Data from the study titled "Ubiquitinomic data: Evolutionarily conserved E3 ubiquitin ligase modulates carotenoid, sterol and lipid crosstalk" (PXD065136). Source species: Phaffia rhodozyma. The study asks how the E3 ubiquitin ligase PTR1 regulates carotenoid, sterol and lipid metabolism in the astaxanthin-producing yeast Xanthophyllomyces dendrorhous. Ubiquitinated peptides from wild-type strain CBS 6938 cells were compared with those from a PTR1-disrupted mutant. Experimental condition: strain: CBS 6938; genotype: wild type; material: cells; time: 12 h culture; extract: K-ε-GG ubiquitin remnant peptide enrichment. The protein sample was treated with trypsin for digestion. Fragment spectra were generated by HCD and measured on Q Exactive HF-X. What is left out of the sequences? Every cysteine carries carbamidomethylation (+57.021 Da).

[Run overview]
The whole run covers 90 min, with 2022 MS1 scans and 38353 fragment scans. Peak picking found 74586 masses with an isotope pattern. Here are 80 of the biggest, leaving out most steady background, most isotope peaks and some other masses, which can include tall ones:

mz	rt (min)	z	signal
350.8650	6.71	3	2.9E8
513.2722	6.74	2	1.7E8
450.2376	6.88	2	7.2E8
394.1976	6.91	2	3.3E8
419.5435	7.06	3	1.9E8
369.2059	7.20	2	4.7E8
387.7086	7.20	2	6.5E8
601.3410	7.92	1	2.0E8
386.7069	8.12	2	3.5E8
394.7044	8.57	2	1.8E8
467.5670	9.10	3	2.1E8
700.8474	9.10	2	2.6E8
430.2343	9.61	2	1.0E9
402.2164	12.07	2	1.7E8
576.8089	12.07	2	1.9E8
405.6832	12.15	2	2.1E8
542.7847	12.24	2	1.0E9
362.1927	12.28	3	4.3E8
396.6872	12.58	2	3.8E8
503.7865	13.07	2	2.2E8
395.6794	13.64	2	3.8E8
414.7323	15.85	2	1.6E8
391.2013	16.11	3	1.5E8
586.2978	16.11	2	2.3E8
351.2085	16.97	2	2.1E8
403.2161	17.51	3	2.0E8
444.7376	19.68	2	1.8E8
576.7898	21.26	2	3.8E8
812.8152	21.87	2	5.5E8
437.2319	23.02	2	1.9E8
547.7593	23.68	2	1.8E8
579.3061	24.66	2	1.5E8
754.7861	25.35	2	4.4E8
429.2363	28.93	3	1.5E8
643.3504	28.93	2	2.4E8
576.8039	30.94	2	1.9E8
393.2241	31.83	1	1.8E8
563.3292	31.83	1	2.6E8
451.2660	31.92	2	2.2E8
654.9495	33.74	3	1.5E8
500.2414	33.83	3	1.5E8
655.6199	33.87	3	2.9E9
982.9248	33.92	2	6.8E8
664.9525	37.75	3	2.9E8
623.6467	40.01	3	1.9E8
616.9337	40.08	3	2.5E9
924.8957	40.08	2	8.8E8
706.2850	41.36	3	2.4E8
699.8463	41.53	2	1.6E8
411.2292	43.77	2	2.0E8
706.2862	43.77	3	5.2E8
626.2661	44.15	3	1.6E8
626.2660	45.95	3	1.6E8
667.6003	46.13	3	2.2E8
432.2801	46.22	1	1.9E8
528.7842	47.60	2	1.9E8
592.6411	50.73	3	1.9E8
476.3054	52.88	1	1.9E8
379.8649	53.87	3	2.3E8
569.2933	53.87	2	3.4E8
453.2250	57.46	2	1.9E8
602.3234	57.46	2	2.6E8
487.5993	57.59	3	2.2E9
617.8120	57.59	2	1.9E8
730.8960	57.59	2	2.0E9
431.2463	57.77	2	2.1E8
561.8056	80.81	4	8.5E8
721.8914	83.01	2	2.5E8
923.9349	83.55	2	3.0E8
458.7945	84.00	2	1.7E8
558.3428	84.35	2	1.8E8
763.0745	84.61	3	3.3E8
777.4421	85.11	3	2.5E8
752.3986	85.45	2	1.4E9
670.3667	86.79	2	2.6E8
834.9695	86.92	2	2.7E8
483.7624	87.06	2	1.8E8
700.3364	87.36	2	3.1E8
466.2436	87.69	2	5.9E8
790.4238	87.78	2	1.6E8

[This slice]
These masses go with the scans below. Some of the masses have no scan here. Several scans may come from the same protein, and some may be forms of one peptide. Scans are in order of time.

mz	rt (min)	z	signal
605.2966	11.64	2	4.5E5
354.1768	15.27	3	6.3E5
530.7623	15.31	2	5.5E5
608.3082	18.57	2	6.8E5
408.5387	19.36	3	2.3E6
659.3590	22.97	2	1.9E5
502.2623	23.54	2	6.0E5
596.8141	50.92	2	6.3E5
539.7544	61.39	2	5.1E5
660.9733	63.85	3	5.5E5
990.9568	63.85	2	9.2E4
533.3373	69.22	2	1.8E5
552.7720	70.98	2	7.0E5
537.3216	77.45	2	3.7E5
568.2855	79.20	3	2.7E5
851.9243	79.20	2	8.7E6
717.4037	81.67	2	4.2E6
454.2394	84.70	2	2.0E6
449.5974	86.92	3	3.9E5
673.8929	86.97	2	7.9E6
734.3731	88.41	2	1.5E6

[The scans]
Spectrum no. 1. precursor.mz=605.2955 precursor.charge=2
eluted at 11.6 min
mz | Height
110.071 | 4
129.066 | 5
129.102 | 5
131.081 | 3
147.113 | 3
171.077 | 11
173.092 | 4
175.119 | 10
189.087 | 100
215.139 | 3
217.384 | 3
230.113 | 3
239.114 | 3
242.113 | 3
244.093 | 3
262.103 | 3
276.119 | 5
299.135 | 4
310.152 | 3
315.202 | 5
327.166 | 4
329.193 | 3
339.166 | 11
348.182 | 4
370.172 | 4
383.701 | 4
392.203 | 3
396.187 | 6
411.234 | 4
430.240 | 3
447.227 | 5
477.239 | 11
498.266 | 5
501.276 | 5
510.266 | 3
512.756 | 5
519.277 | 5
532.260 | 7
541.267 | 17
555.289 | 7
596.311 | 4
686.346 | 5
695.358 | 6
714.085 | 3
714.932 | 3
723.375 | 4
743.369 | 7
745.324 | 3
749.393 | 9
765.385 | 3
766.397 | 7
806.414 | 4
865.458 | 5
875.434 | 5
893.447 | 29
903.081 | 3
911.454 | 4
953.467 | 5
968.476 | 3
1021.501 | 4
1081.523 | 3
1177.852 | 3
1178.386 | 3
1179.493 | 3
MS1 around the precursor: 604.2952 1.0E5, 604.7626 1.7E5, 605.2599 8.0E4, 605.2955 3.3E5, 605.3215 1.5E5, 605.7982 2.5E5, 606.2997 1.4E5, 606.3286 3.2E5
Explained peaks: no ion series assigned
Plausible peptides: no peptide assigned

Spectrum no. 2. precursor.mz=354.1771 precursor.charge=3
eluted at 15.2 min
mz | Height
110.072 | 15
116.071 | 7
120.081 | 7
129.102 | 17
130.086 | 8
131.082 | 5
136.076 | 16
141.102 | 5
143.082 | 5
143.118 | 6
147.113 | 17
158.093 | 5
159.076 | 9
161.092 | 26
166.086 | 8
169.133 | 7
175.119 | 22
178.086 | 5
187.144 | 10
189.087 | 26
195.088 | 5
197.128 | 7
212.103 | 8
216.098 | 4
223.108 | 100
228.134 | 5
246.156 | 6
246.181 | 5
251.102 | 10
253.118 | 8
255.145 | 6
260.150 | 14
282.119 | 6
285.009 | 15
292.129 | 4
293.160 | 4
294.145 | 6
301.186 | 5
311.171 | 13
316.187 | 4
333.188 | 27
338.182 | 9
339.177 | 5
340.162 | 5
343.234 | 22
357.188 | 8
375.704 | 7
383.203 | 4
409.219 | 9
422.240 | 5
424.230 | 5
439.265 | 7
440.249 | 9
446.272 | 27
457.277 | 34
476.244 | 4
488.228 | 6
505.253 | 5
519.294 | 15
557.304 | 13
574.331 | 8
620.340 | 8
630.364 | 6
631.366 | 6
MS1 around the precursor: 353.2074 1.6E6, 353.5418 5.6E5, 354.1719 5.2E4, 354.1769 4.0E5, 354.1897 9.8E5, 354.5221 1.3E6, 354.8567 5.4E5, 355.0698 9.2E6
Explained peaks:
| m/z | ion |
|---|---|
| 110.07 | immonium H |
| 136.08 | immonium Y |
| 158.09 | y1-17 |
| 175.12 | y1 |
| 282.12 | b3 |
| 338.18 | y2 |
| 409.22 | y3 |
| 505.25 | b5-18 |
Plausible peptides:
- SGHLQEAYR - 0.90
From: Nuclear pore protein (A0A0F7SFQ0, Phaffia rhodozyma)

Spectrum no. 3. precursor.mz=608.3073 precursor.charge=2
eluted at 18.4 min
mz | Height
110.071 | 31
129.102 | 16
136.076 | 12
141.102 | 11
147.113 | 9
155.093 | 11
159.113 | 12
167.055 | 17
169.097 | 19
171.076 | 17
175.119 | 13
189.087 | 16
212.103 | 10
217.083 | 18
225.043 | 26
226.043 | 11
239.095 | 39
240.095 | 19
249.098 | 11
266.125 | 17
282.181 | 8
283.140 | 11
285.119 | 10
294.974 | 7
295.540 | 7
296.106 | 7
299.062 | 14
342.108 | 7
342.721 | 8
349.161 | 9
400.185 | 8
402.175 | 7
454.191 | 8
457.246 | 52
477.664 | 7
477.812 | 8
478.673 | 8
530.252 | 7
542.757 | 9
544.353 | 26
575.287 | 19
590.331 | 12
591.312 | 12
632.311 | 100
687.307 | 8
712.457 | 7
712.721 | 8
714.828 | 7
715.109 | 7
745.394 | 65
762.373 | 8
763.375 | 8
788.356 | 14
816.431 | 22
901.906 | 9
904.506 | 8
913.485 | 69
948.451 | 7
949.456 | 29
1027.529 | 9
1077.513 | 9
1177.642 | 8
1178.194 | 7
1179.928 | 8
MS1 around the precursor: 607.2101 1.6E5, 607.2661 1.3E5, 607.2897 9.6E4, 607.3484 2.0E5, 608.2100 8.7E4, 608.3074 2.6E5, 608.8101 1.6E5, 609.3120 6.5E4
Explained peaks:
| m/z | ion |
|---|---|
| 171.08 | b2-18 |
| 175.12 | y1 |
| 189.09 | b2 |
| 282.18 | internal PAL |
| 283.14 | internal NPA |
| 285.12 | b3-18 |
| 400.19 | b4 |
| 454.19 | b5-17 |
| 457.25 | y10^2+ |
| 575.29 | y6 |
| 632.31 | y7 |
| 745.39 | y8 |
| 816.43 | y9 |
| 913.49 | y10 |
| 1027.53 | y11 |
Plausible peptides:
- STNPALGGQAGSR - 0.99
From: Nuclear pore protein (A0A0F7SFQ0, Phaffia rhodozyma)

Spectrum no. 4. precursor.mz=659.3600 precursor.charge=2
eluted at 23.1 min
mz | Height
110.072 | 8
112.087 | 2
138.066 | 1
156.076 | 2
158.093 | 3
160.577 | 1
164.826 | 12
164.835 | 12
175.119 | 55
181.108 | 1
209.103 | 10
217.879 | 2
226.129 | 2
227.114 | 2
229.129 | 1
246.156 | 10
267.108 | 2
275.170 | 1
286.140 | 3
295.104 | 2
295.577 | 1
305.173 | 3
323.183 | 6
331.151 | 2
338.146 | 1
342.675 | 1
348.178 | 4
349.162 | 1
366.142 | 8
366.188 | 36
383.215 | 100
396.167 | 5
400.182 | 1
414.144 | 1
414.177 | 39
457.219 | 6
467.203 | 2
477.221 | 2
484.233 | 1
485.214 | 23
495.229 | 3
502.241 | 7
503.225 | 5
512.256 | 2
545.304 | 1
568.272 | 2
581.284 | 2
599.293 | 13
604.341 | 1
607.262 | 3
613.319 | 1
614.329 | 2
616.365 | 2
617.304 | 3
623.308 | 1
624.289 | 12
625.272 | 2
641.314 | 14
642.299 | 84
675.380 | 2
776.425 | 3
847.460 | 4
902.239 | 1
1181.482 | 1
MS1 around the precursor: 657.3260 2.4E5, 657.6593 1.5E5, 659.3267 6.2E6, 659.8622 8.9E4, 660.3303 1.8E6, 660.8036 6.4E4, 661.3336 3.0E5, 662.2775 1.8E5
Explained peaks:
| m/z | ion |
|---|---|
| 112.09 | immonium R-17 |
| 158.09 | y1-17 |
| 175.12 | y1 |
| 545.30 | y10^2+ |
| 604.34 | y6 |
| 675.38 | y7 |
| 776.43 | y8 |
| 847.46 | y9 |
Plausible peptides:
- VEK[+114.0429]ATASAALSR - 0.75
From: Nuclear pore protein (A0A0F7SFQ0, Phaffia rhodozyma), if the peptide is right

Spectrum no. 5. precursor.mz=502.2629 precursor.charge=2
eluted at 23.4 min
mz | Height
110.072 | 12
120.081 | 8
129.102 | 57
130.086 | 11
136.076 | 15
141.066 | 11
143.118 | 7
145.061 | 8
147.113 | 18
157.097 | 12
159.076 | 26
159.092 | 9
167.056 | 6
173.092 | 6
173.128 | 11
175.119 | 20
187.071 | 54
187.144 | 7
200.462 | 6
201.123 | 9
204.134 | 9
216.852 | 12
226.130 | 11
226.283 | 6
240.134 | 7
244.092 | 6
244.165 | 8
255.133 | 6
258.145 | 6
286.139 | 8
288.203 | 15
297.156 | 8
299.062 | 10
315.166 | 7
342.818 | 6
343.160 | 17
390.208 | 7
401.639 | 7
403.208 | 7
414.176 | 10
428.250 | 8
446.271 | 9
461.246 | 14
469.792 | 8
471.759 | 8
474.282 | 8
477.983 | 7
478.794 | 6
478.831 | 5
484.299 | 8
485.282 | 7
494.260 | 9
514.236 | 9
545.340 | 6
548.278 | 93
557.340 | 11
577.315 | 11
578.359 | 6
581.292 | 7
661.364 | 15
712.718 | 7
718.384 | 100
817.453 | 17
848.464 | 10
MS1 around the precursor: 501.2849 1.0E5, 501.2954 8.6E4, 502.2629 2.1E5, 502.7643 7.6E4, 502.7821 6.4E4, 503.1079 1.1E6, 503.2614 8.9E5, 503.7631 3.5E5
Explained peaks:
| m/z | ion |
|---|---|
| 129.10 | internal VG-28 |
| 157.10 | internal VG |
| 159.08 | a2 |
| 173.09 | internal AT |
| 173.13 | internal IS-28 |
| 175.12 | y1 |
| 187.07 | b2 |
| 201.12 | internal IS |
| 258.15 | a3 |
| 286.14 | b3 |
| 315.17 | a4 |
| 343.16 | b4 |
| 390.21 | y3 |
| 461.25 | y4 |
| 548.28 | y5 |
| 661.36 | y6 |
| 718.38 | y7 |
| 817.45 | y8 |
Plausible peptides:
- GEVGISATNR - 0.99
From: Homoaconitase, mitochondrial (A0A0F7SF17, Phaffia rhodozyma)

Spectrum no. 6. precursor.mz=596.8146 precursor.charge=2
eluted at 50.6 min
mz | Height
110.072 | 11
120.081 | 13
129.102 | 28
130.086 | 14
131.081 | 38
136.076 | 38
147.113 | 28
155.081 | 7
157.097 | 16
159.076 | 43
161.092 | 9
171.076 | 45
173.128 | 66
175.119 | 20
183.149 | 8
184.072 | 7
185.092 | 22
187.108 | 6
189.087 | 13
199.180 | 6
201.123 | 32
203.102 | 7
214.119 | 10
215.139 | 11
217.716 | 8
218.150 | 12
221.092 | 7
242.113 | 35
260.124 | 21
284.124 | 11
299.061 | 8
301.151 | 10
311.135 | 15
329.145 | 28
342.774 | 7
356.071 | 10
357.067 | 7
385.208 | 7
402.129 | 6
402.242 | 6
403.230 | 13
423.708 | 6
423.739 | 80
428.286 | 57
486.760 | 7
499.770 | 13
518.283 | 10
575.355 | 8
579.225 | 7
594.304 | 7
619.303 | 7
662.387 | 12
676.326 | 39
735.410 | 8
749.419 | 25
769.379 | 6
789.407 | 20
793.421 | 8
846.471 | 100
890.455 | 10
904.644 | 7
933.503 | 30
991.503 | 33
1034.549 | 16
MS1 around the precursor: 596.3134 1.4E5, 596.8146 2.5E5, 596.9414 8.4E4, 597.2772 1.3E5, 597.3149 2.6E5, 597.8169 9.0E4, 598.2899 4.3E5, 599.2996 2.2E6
Explained peaks:
| m/z | ion |
|---|---|
| 120.08 | immonium F |
| 129.10 | y1-18 |
| 130.09 | y1-17 |
| 131.08 | a2 |
| 147.11 | y1 |
| 157.10 | internal SP-28 |
| 159.08 | b2 |
| 161.09 | internal TS-28 |
| 171.08 | internal TS-18 |
| 185.09 | internal SP |
| 189.09 | internal TS |
| 201.12 | y2-17 |
| 218.15 | y2 |
| 242.11 | b3-18 |
| 260.12 | b3 |
| 329.15 | b4-18 |
| 423.74 | y8^2+ |
| 428.29 | y4 |
| 575.36 | y5 |
| 662.39 | y6 |
| 749.42 | y7 |
| 846.47 | y8 |
| 933.50 | y9 |
| 1034.55 | y10 |
Plausible peptides:
- SATSPSSFPLAK - 0.99
From: Nuclear pore protein (A0A0F7SFQ0, Phaffia rhodozyma)

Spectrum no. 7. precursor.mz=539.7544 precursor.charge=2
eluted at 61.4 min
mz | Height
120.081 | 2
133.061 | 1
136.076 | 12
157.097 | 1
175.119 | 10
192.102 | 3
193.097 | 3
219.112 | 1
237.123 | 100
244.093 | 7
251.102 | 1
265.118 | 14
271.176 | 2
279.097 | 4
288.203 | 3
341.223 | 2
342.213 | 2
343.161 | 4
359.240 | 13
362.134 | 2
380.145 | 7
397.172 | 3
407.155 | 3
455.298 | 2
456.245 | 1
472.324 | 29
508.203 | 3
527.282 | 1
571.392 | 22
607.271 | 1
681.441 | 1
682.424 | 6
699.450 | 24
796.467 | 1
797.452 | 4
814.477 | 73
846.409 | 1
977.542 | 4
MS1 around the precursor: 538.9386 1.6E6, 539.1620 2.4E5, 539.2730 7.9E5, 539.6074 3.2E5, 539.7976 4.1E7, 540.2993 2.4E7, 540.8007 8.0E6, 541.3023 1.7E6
Explained peaks:
| m/z | ion |
|---|---|
| 175.12 | y1 |
| 846.41 | y6 |
Plausible peptides:
- TMDIEWQR - 0.90
From: Cytochrome c oxidase, subunit IV/COX5b (A0A0F7SVC4, Phaffia rhodozyma)

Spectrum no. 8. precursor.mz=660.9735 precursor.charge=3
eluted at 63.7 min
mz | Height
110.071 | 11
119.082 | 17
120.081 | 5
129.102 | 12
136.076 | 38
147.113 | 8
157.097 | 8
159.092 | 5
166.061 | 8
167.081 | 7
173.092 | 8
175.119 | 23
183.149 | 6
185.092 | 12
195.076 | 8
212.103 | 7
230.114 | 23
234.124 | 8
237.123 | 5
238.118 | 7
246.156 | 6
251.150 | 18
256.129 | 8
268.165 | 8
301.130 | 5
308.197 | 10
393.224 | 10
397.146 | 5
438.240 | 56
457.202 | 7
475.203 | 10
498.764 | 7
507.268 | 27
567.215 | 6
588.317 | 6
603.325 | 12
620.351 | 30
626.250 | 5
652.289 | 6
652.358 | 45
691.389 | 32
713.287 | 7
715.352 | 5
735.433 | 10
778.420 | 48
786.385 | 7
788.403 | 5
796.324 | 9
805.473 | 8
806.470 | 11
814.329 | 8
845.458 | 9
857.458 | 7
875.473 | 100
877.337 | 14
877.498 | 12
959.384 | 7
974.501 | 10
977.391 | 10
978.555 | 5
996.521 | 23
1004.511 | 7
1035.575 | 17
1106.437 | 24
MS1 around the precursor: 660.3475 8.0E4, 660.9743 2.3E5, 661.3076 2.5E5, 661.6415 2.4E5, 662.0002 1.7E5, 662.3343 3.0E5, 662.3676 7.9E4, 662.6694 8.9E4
Explained peaks:
| m/z | ion |
|---|---|
| 110.07 | immonium H |
| 120.08 | immonium F |
| 136.08 | immonium Y |
| 157.10 | internal PS-28 |
| 167.08 | internal PS-18 |
| 175.12 | y1 |
| 185.09 | internal PS |
| 212.10 | b2-18 |
| 230.11 | b2 |
| 238.12 | internal PSA-18 |
| 246.16 | y2 |
| 256.13 | internal PSA |
| 393.22 | y3 |
| 397.15 | internal N[+0.9840]GHS |
| 438.24 | y8^2+ |
| 507.27 | y4 |
| 603.33 | y5-17 |
| 620.35 | y5 |
| 626.25 | b6 |
| 691.39 | y6 |
| 713.29 | b7 |
| 778.42 | y7 |
| 796.32 | b8-18 |
| 814.33 | b8 |
| 857.46 | y8-18 |
| 875.47 | y8 |
| 959.38 | b9-18 |
| 977.39 | b9 |
| 1004.51 | y9 |
| 1106.44 | b10 |
Plausible peptides:
- TQN[+0.9840]GHSSTYEPSALNFAR - 0.90
From: Nuclear pore protein (A0A0F7SFQ0, Phaffia rhodozyma)

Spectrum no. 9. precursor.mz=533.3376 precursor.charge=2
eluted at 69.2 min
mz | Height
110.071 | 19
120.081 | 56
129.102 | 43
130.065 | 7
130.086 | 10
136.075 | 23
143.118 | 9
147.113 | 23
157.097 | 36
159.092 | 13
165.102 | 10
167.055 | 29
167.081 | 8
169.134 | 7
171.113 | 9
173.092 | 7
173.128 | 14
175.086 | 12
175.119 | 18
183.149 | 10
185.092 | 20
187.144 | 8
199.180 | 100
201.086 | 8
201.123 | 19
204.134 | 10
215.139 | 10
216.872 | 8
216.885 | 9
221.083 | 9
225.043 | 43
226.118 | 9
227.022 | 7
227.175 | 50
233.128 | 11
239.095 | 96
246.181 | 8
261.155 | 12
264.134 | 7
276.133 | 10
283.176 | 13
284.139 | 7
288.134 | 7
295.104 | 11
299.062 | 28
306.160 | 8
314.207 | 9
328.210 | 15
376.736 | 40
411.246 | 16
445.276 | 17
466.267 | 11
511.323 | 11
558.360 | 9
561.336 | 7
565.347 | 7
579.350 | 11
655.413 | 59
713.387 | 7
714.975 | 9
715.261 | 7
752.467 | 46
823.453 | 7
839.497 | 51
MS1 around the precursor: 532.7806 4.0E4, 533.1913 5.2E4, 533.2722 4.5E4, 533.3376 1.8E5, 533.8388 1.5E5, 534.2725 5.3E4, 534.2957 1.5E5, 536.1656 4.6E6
Explained peaks:
| m/z | ion |
|---|---|
| 129.10 | y1-18 |
| 130.09 | y1-17 |
| 147.11 | y1 |
| 199.18 | a2 |
| 227.18 | b2 |
| 261.16 | y2 |
| 314.21 | b3 |
| 328.21 | y6^2+ |
| 376.74 | y7^2+ |
| 411.25 | y8-18^2+ |
| 445.28 | y4 |
| 558.36 | y5 |
| 655.41 | y6 |
| 752.47 | y7 |
| 839.50 | y8 |
Plausible peptides:
- LLSPPIAINK - 0.99
From: Homoaconitase, mitochondrial (A0A0F7SF17, Phaffia rhodozyma)

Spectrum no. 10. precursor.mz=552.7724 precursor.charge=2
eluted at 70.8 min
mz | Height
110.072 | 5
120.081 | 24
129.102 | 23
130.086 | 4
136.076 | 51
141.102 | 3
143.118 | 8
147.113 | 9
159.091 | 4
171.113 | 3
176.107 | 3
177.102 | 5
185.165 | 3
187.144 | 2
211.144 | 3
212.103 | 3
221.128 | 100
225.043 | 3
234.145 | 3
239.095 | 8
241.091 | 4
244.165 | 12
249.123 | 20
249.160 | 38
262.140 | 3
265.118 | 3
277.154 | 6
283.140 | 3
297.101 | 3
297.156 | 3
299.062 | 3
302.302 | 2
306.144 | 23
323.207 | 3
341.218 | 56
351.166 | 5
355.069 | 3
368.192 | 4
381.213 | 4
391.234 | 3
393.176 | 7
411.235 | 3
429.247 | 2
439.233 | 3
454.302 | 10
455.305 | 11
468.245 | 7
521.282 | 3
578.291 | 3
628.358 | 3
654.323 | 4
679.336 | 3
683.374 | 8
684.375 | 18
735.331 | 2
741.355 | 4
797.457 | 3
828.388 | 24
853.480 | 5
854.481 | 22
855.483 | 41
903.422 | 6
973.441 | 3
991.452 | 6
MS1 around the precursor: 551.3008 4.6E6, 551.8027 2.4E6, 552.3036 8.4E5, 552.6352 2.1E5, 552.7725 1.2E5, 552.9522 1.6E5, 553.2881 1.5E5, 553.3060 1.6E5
Explained peaks:
| m/z | ion |
|---|---|
| 120.08 | immonium F |
| 129.10 | y1-18 |
| 130.09 | y1-17 |
| 136.08 | immonium Y |
| 147.11 | y1 |
| 159.09 | immonium W |
| 234.15 | y2 |
| 249.16 | a2 |
| 277.15 | b2 |
| 381.21 | y3 |
| 468.25 | y4 |
| 654.32 | y5 |
| 741.36 | y6 |
| 828.39 | y7 |
| 973.44 | y8-18 |
| 991.45 | y8 |
Plausible peptides:
- LYSSWSFSK - 0.99
From: Nuclear pore protein (A0A0F7SFQ0, Phaffia rhodozyma)
Another precursor seems to contribute: TFGIGGDLPPK (2+), giving y2 244.17, b2 249.12, b3 306.14, y3 341.22, y4 454.30, y7 683.37, y9 853.48

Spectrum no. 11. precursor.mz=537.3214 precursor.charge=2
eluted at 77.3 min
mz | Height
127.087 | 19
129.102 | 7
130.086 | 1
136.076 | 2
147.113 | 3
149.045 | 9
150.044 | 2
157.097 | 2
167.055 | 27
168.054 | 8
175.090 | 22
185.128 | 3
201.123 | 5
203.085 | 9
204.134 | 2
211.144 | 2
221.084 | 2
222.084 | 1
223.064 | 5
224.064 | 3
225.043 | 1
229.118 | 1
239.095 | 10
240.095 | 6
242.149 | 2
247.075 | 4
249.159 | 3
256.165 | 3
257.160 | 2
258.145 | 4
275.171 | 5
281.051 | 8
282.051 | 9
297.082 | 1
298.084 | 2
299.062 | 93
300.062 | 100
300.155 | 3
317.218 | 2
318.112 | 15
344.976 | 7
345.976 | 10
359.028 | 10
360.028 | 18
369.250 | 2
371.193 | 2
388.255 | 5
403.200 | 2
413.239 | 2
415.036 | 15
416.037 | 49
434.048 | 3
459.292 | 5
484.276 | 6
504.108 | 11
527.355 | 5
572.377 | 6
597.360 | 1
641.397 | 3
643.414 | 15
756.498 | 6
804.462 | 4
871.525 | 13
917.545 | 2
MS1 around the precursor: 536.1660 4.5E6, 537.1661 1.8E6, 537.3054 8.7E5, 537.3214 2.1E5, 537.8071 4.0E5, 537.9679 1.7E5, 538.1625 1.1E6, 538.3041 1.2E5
Explained peaks:
| m/z | ion |
|---|---|
| 129.10 | a2 |
| 130.09 | y1-17 |
| 136.08 | immonium Y |
| 147.11 | y1 |
| 157.10 | b2 |
| 204.13 | y2 |
| 317.22 | y3 |
| 527.36 | y5 |
| 641.40 | y6 |
| 804.46 | y7 |
| 917.55 | y8 |
Plausible peptides:
- GVIYNPLIGK - 0.90
From: Ubiquinone biosynthesis O-methyltransferase, mitochondrial (COQ3, A0A0F7SQX3, Phaffia rhodozyma)
Another precursor seems to contribute: AMDIALALQK (2+), giving b2 203.09, y2 275.17, b3 318.11, y3 388.26, y4 459.29, y5 572.38, y6 643.41, y7 756.50, y8 871.53

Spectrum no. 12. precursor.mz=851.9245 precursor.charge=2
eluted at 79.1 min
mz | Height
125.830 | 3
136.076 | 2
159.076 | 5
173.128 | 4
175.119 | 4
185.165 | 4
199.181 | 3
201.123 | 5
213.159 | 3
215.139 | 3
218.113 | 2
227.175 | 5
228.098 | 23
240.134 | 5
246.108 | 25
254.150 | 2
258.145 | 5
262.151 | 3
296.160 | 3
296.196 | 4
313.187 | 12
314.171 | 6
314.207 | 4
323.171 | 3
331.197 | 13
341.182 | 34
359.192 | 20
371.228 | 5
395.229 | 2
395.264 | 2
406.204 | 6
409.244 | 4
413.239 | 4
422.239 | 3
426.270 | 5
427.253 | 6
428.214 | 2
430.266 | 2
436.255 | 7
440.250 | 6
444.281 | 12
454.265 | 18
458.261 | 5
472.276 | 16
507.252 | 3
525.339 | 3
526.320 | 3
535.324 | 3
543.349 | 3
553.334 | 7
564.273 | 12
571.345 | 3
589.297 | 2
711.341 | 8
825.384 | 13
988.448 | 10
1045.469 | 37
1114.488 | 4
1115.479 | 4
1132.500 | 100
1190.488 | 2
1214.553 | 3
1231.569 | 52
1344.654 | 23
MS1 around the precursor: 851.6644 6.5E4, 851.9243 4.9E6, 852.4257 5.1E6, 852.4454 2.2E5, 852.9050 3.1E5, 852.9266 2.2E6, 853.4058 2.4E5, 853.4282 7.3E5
Explained peaks:
| m/z | ion |
|---|---|
| 136.08 | immonium Y |
| 159.08 | b2 |
| 173.13 | internal SI-28 |
| 175.12 | y1 |
| 185.17 | internal LV-28 |
| 199.18 | internal IL-28 |
| 201.12 | internal SI |
| 213.16 | internal LV |
| 218.11 | a3 |
| 227.18 | internal IL |
| 228.10 | b3-18 |
| 240.13 | internal GSI-18 |
| 246.11 | b3 |
| 258.15 | internal GSI |
| 262.15 | y2 |
| 296.20 | internal SIL-18 |
| 314.21 | internal SIL |
| 331.20 | a4 |
| 341.18 | b4-18 |
| 359.19 | b4 |
| 371.23 | internal GSIL |
| 406.20 | y4 |
| 444.28 | a5 |
| 454.27 | b5-18 |
| 472.28 | b5 |
| 507.25 | y5 |
| 543.35 | a6 |
| 553.33 | b6-18 |
| 564.27 | y6 |
| 571.35 | b6 |
| 711.34 | y7 |
| 825.38 | y8 |
| 988.45 | y9 |
| 1045.47 | y10 |
| 1114.49 | y11-18 |
| 1115.48 | y11-17 |
| 1132.50 | y11 |
| 1214.55 | y12-17 |
| 1231.57 | y12 |
| 1344.65 | y13 |
Plausible peptides:
- TGSILVSGYNFGTGSSR - 0.99
From: Homoaconitase, mitochondrial (A0A0F7SF17, Phaffia rhodozyma)

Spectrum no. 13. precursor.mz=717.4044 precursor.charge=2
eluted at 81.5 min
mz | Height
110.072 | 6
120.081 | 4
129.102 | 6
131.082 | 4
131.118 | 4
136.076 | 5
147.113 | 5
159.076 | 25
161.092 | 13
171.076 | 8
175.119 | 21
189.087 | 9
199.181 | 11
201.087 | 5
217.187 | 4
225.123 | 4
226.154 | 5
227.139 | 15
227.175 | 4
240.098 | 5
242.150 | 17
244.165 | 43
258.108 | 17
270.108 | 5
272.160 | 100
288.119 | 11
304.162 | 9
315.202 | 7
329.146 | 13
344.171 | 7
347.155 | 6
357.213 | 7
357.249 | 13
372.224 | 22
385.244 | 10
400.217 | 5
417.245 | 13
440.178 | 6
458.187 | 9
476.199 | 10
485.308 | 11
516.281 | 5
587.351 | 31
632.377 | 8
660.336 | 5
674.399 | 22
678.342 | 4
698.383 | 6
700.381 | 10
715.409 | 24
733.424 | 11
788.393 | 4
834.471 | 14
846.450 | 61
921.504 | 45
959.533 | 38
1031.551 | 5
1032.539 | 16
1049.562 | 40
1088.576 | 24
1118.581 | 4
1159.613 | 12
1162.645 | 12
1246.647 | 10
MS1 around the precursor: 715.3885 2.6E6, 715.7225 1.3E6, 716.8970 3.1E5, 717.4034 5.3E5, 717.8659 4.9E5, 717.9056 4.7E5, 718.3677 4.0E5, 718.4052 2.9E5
Explained peaks:
| m/z | ion |
|---|---|
| 120.08 | immonium F |
| 129.10 | y1-18 |
| 131.08 | a2 |
| 147.11 | y1 |
| 159.08 | b2 |
| 199.18 | internal LI-28 |
| 226.15 | y2-18 |
| 227.14 | y2-17 |
| 227.18 | internal LI |
| 242.15 | internal IQ |
| 244.17 | y2 |
| 272.16 | b3 |
| 315.20 | y3 |
| 357.25 | a4 |
| 372.22 | y4 |
| 385.24 | b4 |
| 485.31 | y5 |
| 516.28 | y10-18^2+ |
| 632.38 | y6 |
| 715.41 | y7-18 |
| 733.42 | y7 |
| 834.47 | y8 |
| 921.50 | y9 |
| 1031.55 | y10-18 |
| 1032.54 | y10-17 |
| 1049.56 | y10 |
| 1162.65 | y11 |
Plausible peptides:
- TGLIQSTTFLGAPK - 0.99
From: Cytochrome c oxidase, subunit IV/COX5b (A0A0F7SVC4, Phaffia rhodozyma)
Another precursor seems to contribute: TSSAEIMQGIIER (2+), giving y1 175.12, b2 189.09, y2 304.16, b4 347.16, y3 417.25, b5 476.20, y5 587.35, y7 846.45, y8 959.53, y9 1088.58, y10 1159.61, y11 1246.65

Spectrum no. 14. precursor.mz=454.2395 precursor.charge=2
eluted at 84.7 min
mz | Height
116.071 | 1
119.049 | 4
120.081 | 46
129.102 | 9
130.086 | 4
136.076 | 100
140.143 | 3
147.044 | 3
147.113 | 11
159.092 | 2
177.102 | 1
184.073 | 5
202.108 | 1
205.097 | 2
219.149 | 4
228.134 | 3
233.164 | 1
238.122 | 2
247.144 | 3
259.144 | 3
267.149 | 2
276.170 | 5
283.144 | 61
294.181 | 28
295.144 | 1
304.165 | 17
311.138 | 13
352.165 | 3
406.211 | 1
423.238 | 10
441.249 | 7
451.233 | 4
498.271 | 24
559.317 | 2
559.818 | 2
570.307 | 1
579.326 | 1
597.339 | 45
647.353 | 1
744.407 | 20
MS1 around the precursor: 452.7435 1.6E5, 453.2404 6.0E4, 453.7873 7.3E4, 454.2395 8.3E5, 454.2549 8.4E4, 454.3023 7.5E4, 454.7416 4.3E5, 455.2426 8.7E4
Explained peaks:
| m/z | ion |
|---|---|
| 120.08 | immonium F |
| 129.10 | y1-18 |
| 130.09 | y1-17 |
| 136.08 | immonium Y |
| 147.11 | y1 |
| 177.10 | internal GF-28 |
| 205.10 | internal GF |
| 219.15 | internal FV-28 |
| 247.14 | internal FV |
| 267.15 | internal FF-28 |
| 276.17 | y2-18 |
| 283.14 | a2 |
| 294.18 | y2 |
| 295.14 | internal FF |
| 304.17 | internal FVG |
| 311.14 | b2 |
| 352.17 | internal GFF |
| 423.24 | y3-18 |
| 441.25 | y3 |
| 451.23 | internal FVGF |
| 498.27 | y4 |
| 597.34 | y5 |
| 744.41 | y6 |
Plausible peptides:
- YFVGFFK - 0.99
From: Nuclear pore protein (A0A0F7SFQ0, Phaffia rhodozyma)

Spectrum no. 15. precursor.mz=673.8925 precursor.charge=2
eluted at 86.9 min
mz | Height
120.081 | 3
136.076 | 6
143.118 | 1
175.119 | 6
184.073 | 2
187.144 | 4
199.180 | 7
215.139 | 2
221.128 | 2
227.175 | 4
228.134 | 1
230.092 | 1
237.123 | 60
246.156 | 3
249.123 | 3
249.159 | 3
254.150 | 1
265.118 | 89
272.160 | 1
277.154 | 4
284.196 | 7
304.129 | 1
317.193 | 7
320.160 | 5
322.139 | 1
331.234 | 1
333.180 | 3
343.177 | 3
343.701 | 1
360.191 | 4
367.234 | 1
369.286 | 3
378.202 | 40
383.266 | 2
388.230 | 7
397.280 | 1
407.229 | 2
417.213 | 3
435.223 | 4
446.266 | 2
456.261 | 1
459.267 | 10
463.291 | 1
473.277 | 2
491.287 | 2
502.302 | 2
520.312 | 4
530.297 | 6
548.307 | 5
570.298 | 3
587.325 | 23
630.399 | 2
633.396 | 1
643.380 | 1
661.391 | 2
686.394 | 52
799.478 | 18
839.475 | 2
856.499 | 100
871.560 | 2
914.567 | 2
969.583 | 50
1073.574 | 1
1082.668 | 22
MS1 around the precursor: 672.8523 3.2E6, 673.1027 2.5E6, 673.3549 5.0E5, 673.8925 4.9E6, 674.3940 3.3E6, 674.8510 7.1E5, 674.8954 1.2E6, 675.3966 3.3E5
Explained peaks:
| m/z | ion |
|---|---|
| 136.08 | immonium Y |
| 175.12 | y1 |
| 199.18 | internal LL-28 |
| 227.18 | internal LL |
| 228.13 | internal VQ |
| 237.12 | a2 |
| 246.16 | y2 |
| 249.16 | internal YL-28 |
| 265.12 | b2 |
| 277.15 | internal YL |
| 284.20 | internal LLG |
| 317.19 | y3 |
| 343.70 | y7^2+ |
| 360.19 | b3-18 |
| 378.20 | b3 |
| 383.27 | internal LGIV |
| 388.23 | y4 |
| 397.28 | internal LLGI |
| 459.27 | y5 |
| 463.29 | a4 |
| 473.28 | b4-18 |
| 491.29 | b4 |
| 520.31 | a5 |
| 530.30 | b5-18 |
| 548.31 | b5 |
| 570.30 | y6-17 |
| 587.33 | y6 |
| 633.40 | a6 |
| 643.38 | b6-18 |
| 661.39 | b6 |
| 686.39 | y7 |
| 799.48 | y8 |
| 839.48 | y9-17 |
| 856.50 | y9 |
| 969.58 | y10 |
| 1082.67 | y11 |
Plausible peptides:
- TYLLGIVQAAAAR - 0.99
From: Nuclear pore protein (A0A0F7SFQ0, Phaffia rhodozyma)

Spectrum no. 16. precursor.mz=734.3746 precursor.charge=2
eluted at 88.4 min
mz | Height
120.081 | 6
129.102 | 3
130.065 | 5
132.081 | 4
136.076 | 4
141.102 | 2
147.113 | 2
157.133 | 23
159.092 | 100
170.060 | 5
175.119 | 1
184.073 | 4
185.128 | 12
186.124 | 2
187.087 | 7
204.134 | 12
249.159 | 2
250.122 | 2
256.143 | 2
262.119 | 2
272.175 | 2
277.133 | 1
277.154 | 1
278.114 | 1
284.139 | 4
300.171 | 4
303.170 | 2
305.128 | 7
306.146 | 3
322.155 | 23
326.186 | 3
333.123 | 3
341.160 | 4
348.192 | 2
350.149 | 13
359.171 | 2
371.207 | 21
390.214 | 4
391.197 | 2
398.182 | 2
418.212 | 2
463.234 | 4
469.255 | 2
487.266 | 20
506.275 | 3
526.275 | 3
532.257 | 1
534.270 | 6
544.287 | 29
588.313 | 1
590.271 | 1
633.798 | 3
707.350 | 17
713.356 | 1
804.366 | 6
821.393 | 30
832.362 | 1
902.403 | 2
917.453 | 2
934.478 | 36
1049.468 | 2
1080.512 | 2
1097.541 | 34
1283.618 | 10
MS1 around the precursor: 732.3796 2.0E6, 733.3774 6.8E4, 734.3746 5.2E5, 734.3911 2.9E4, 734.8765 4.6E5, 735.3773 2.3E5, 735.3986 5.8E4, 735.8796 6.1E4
Explained peaks:
| m/z | ion |
|---|---|
| 129.10 | y1-18 |
| 136.08 | immonium Y |
| 147.11 | y1 |
| 157.13 | a2 |
| 159.09 | immonium W |
| 185.13 | b2 |
| 186.12 | y2-18 |
| 204.13 | y2 |
| 249.16 | internal YI-28 |
| 256.14 | internal PW-28 |
| 272.18 | internal LW-28 |
| 277.15 | internal YI |
| 278.11 | internal NY |
| 284.14 | internal PW |
| 300.17 | internal LW |
| 322.16 | internal WY-28 |
| 341.16 | internal GPW |
| 350.15 | internal WY |
| 371.21 | b3 |
| 390.21 | y3 |
| 391.20 | internal YIN |
| 398.18 | internal GPWG |
| 463.23 | internal LWY |
| 469.26 | y4-18 |
| 487.27 | y4 |
| 506.28 | a4 |
| 534.27 | b4 |
| 544.29 | y5 |
| 633.80 | y10-17^2+ |
| 707.35 | y6 |
| 804.37 | y7-17 |
| 821.39 | y7 |
| 917.45 | y8-17 |
| 934.48 | y8 |
| 1080.51 | y9-17 |
| 1097.54 | y9 |
| 1283.62 | y10 |
Plausible peptides:
- ALWYINYGPWGK - 0.99
From: Cytochrome c oxidase, subunit IV/COX5b (A0A0F7SVC4, Phaffia rhodozyma)

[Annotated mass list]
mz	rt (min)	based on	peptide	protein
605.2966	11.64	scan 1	unknown	-
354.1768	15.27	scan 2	SGHLQEAYR	Nuclear pore protein (A0A0F7SFQ0)
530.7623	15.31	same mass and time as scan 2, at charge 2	SGHLQEAYR	Nuclear pore protein (A0A0F7SFQ0)
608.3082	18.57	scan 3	STNPALGGQAGSR	Nuclear pore protein (A0A0F7SFQ0)
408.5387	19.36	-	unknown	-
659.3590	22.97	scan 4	VEK[+114.0429]ATASAALSR (uncertain)	Nuclear pore protein (A0A0F7SFQ0), if the peptide is right
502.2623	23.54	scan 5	GEVGISATNR	Homoaconitase, mitochondrial (A0A0F7SF17)
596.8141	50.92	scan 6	SATSPSSFPLAK	Nuclear pore protein (A0A0F7SFQ0)
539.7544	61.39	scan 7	TMDIEWQR	Cytochrome c oxidase, subunit IV/COX5b (A0A0F7SVC4)
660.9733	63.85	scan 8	TQN[+0.9840]GHSSTYEPSALNFAR	Nuclear pore protein (A0A0F7SFQ0)
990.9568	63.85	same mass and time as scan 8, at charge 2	TQN[+0.9840]GHSSTYEPSALNFAR	Nuclear pore protein (A0A0F7SFQ0)
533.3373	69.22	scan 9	LLSPPIAINK	Homoaconitase, mitochondrial (A0A0F7SF17)
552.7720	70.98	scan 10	LYSSWSFSK	Nuclear pore protein (A0A0F7SFQ0)
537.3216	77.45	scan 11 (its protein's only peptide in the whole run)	GVIYNPLIGK	COQ3 (rests on one peptide)
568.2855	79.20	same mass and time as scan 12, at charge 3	TGSILVSGYNFGTGSSR	Homoaconitase, mitochondrial (A0A0F7SF17)
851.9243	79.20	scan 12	TGSILVSGYNFGTGSSR	Homoaconitase, mitochondrial (A0A0F7SF17)
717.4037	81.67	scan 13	TGLIQSTTFLGAPK	Cytochrome c oxidase, subunit IV/COX5b (A0A0F7SVC4)
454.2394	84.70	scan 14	YFVGFFK	Nuclear pore protein (A0A0F7SFQ0)
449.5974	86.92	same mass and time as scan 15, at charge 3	TYLLGIVQAAAAR	Nuclear pore protein (A0A0F7SFQ0)
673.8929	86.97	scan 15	TYLLGIVQAAAAR	Nuclear pore protein (A0A0F7SFQ0)
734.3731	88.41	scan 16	ALWYINYGPWGK	Cytochrome c oxidase, subunit IV/COX5b (A0A0F7SVC4)

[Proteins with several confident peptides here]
- Scans 2, 3, 6, 8, 10, 14 and 15: 7 peptides of Nuclear pore protein (A0A0F7SFQ0, Phaffia rhodozyma). These scans cover residues 141-149, 250-261, 409-417, 432-438, 607-624, 712-724 and 767-779 of its 945 residues. Scan 4 may belong here too.
- Scans 5, 9 and 12: 3 peptides of Homoaconitase, mitochondrial (A0A0F7SF17, Phaffia rhodozyma). These scans cover residues 329-338, 418-427 and 576-592 of its 711 residues.
- Scans 7, 13 and 16: 3 peptides of Cytochrome c oxidase, subunit IV/COX5b (A0A0F7SVC4, Phaffia rhodozyma). These scans cover residues 212-223, 264-271 and 296-309 of its 311 residues.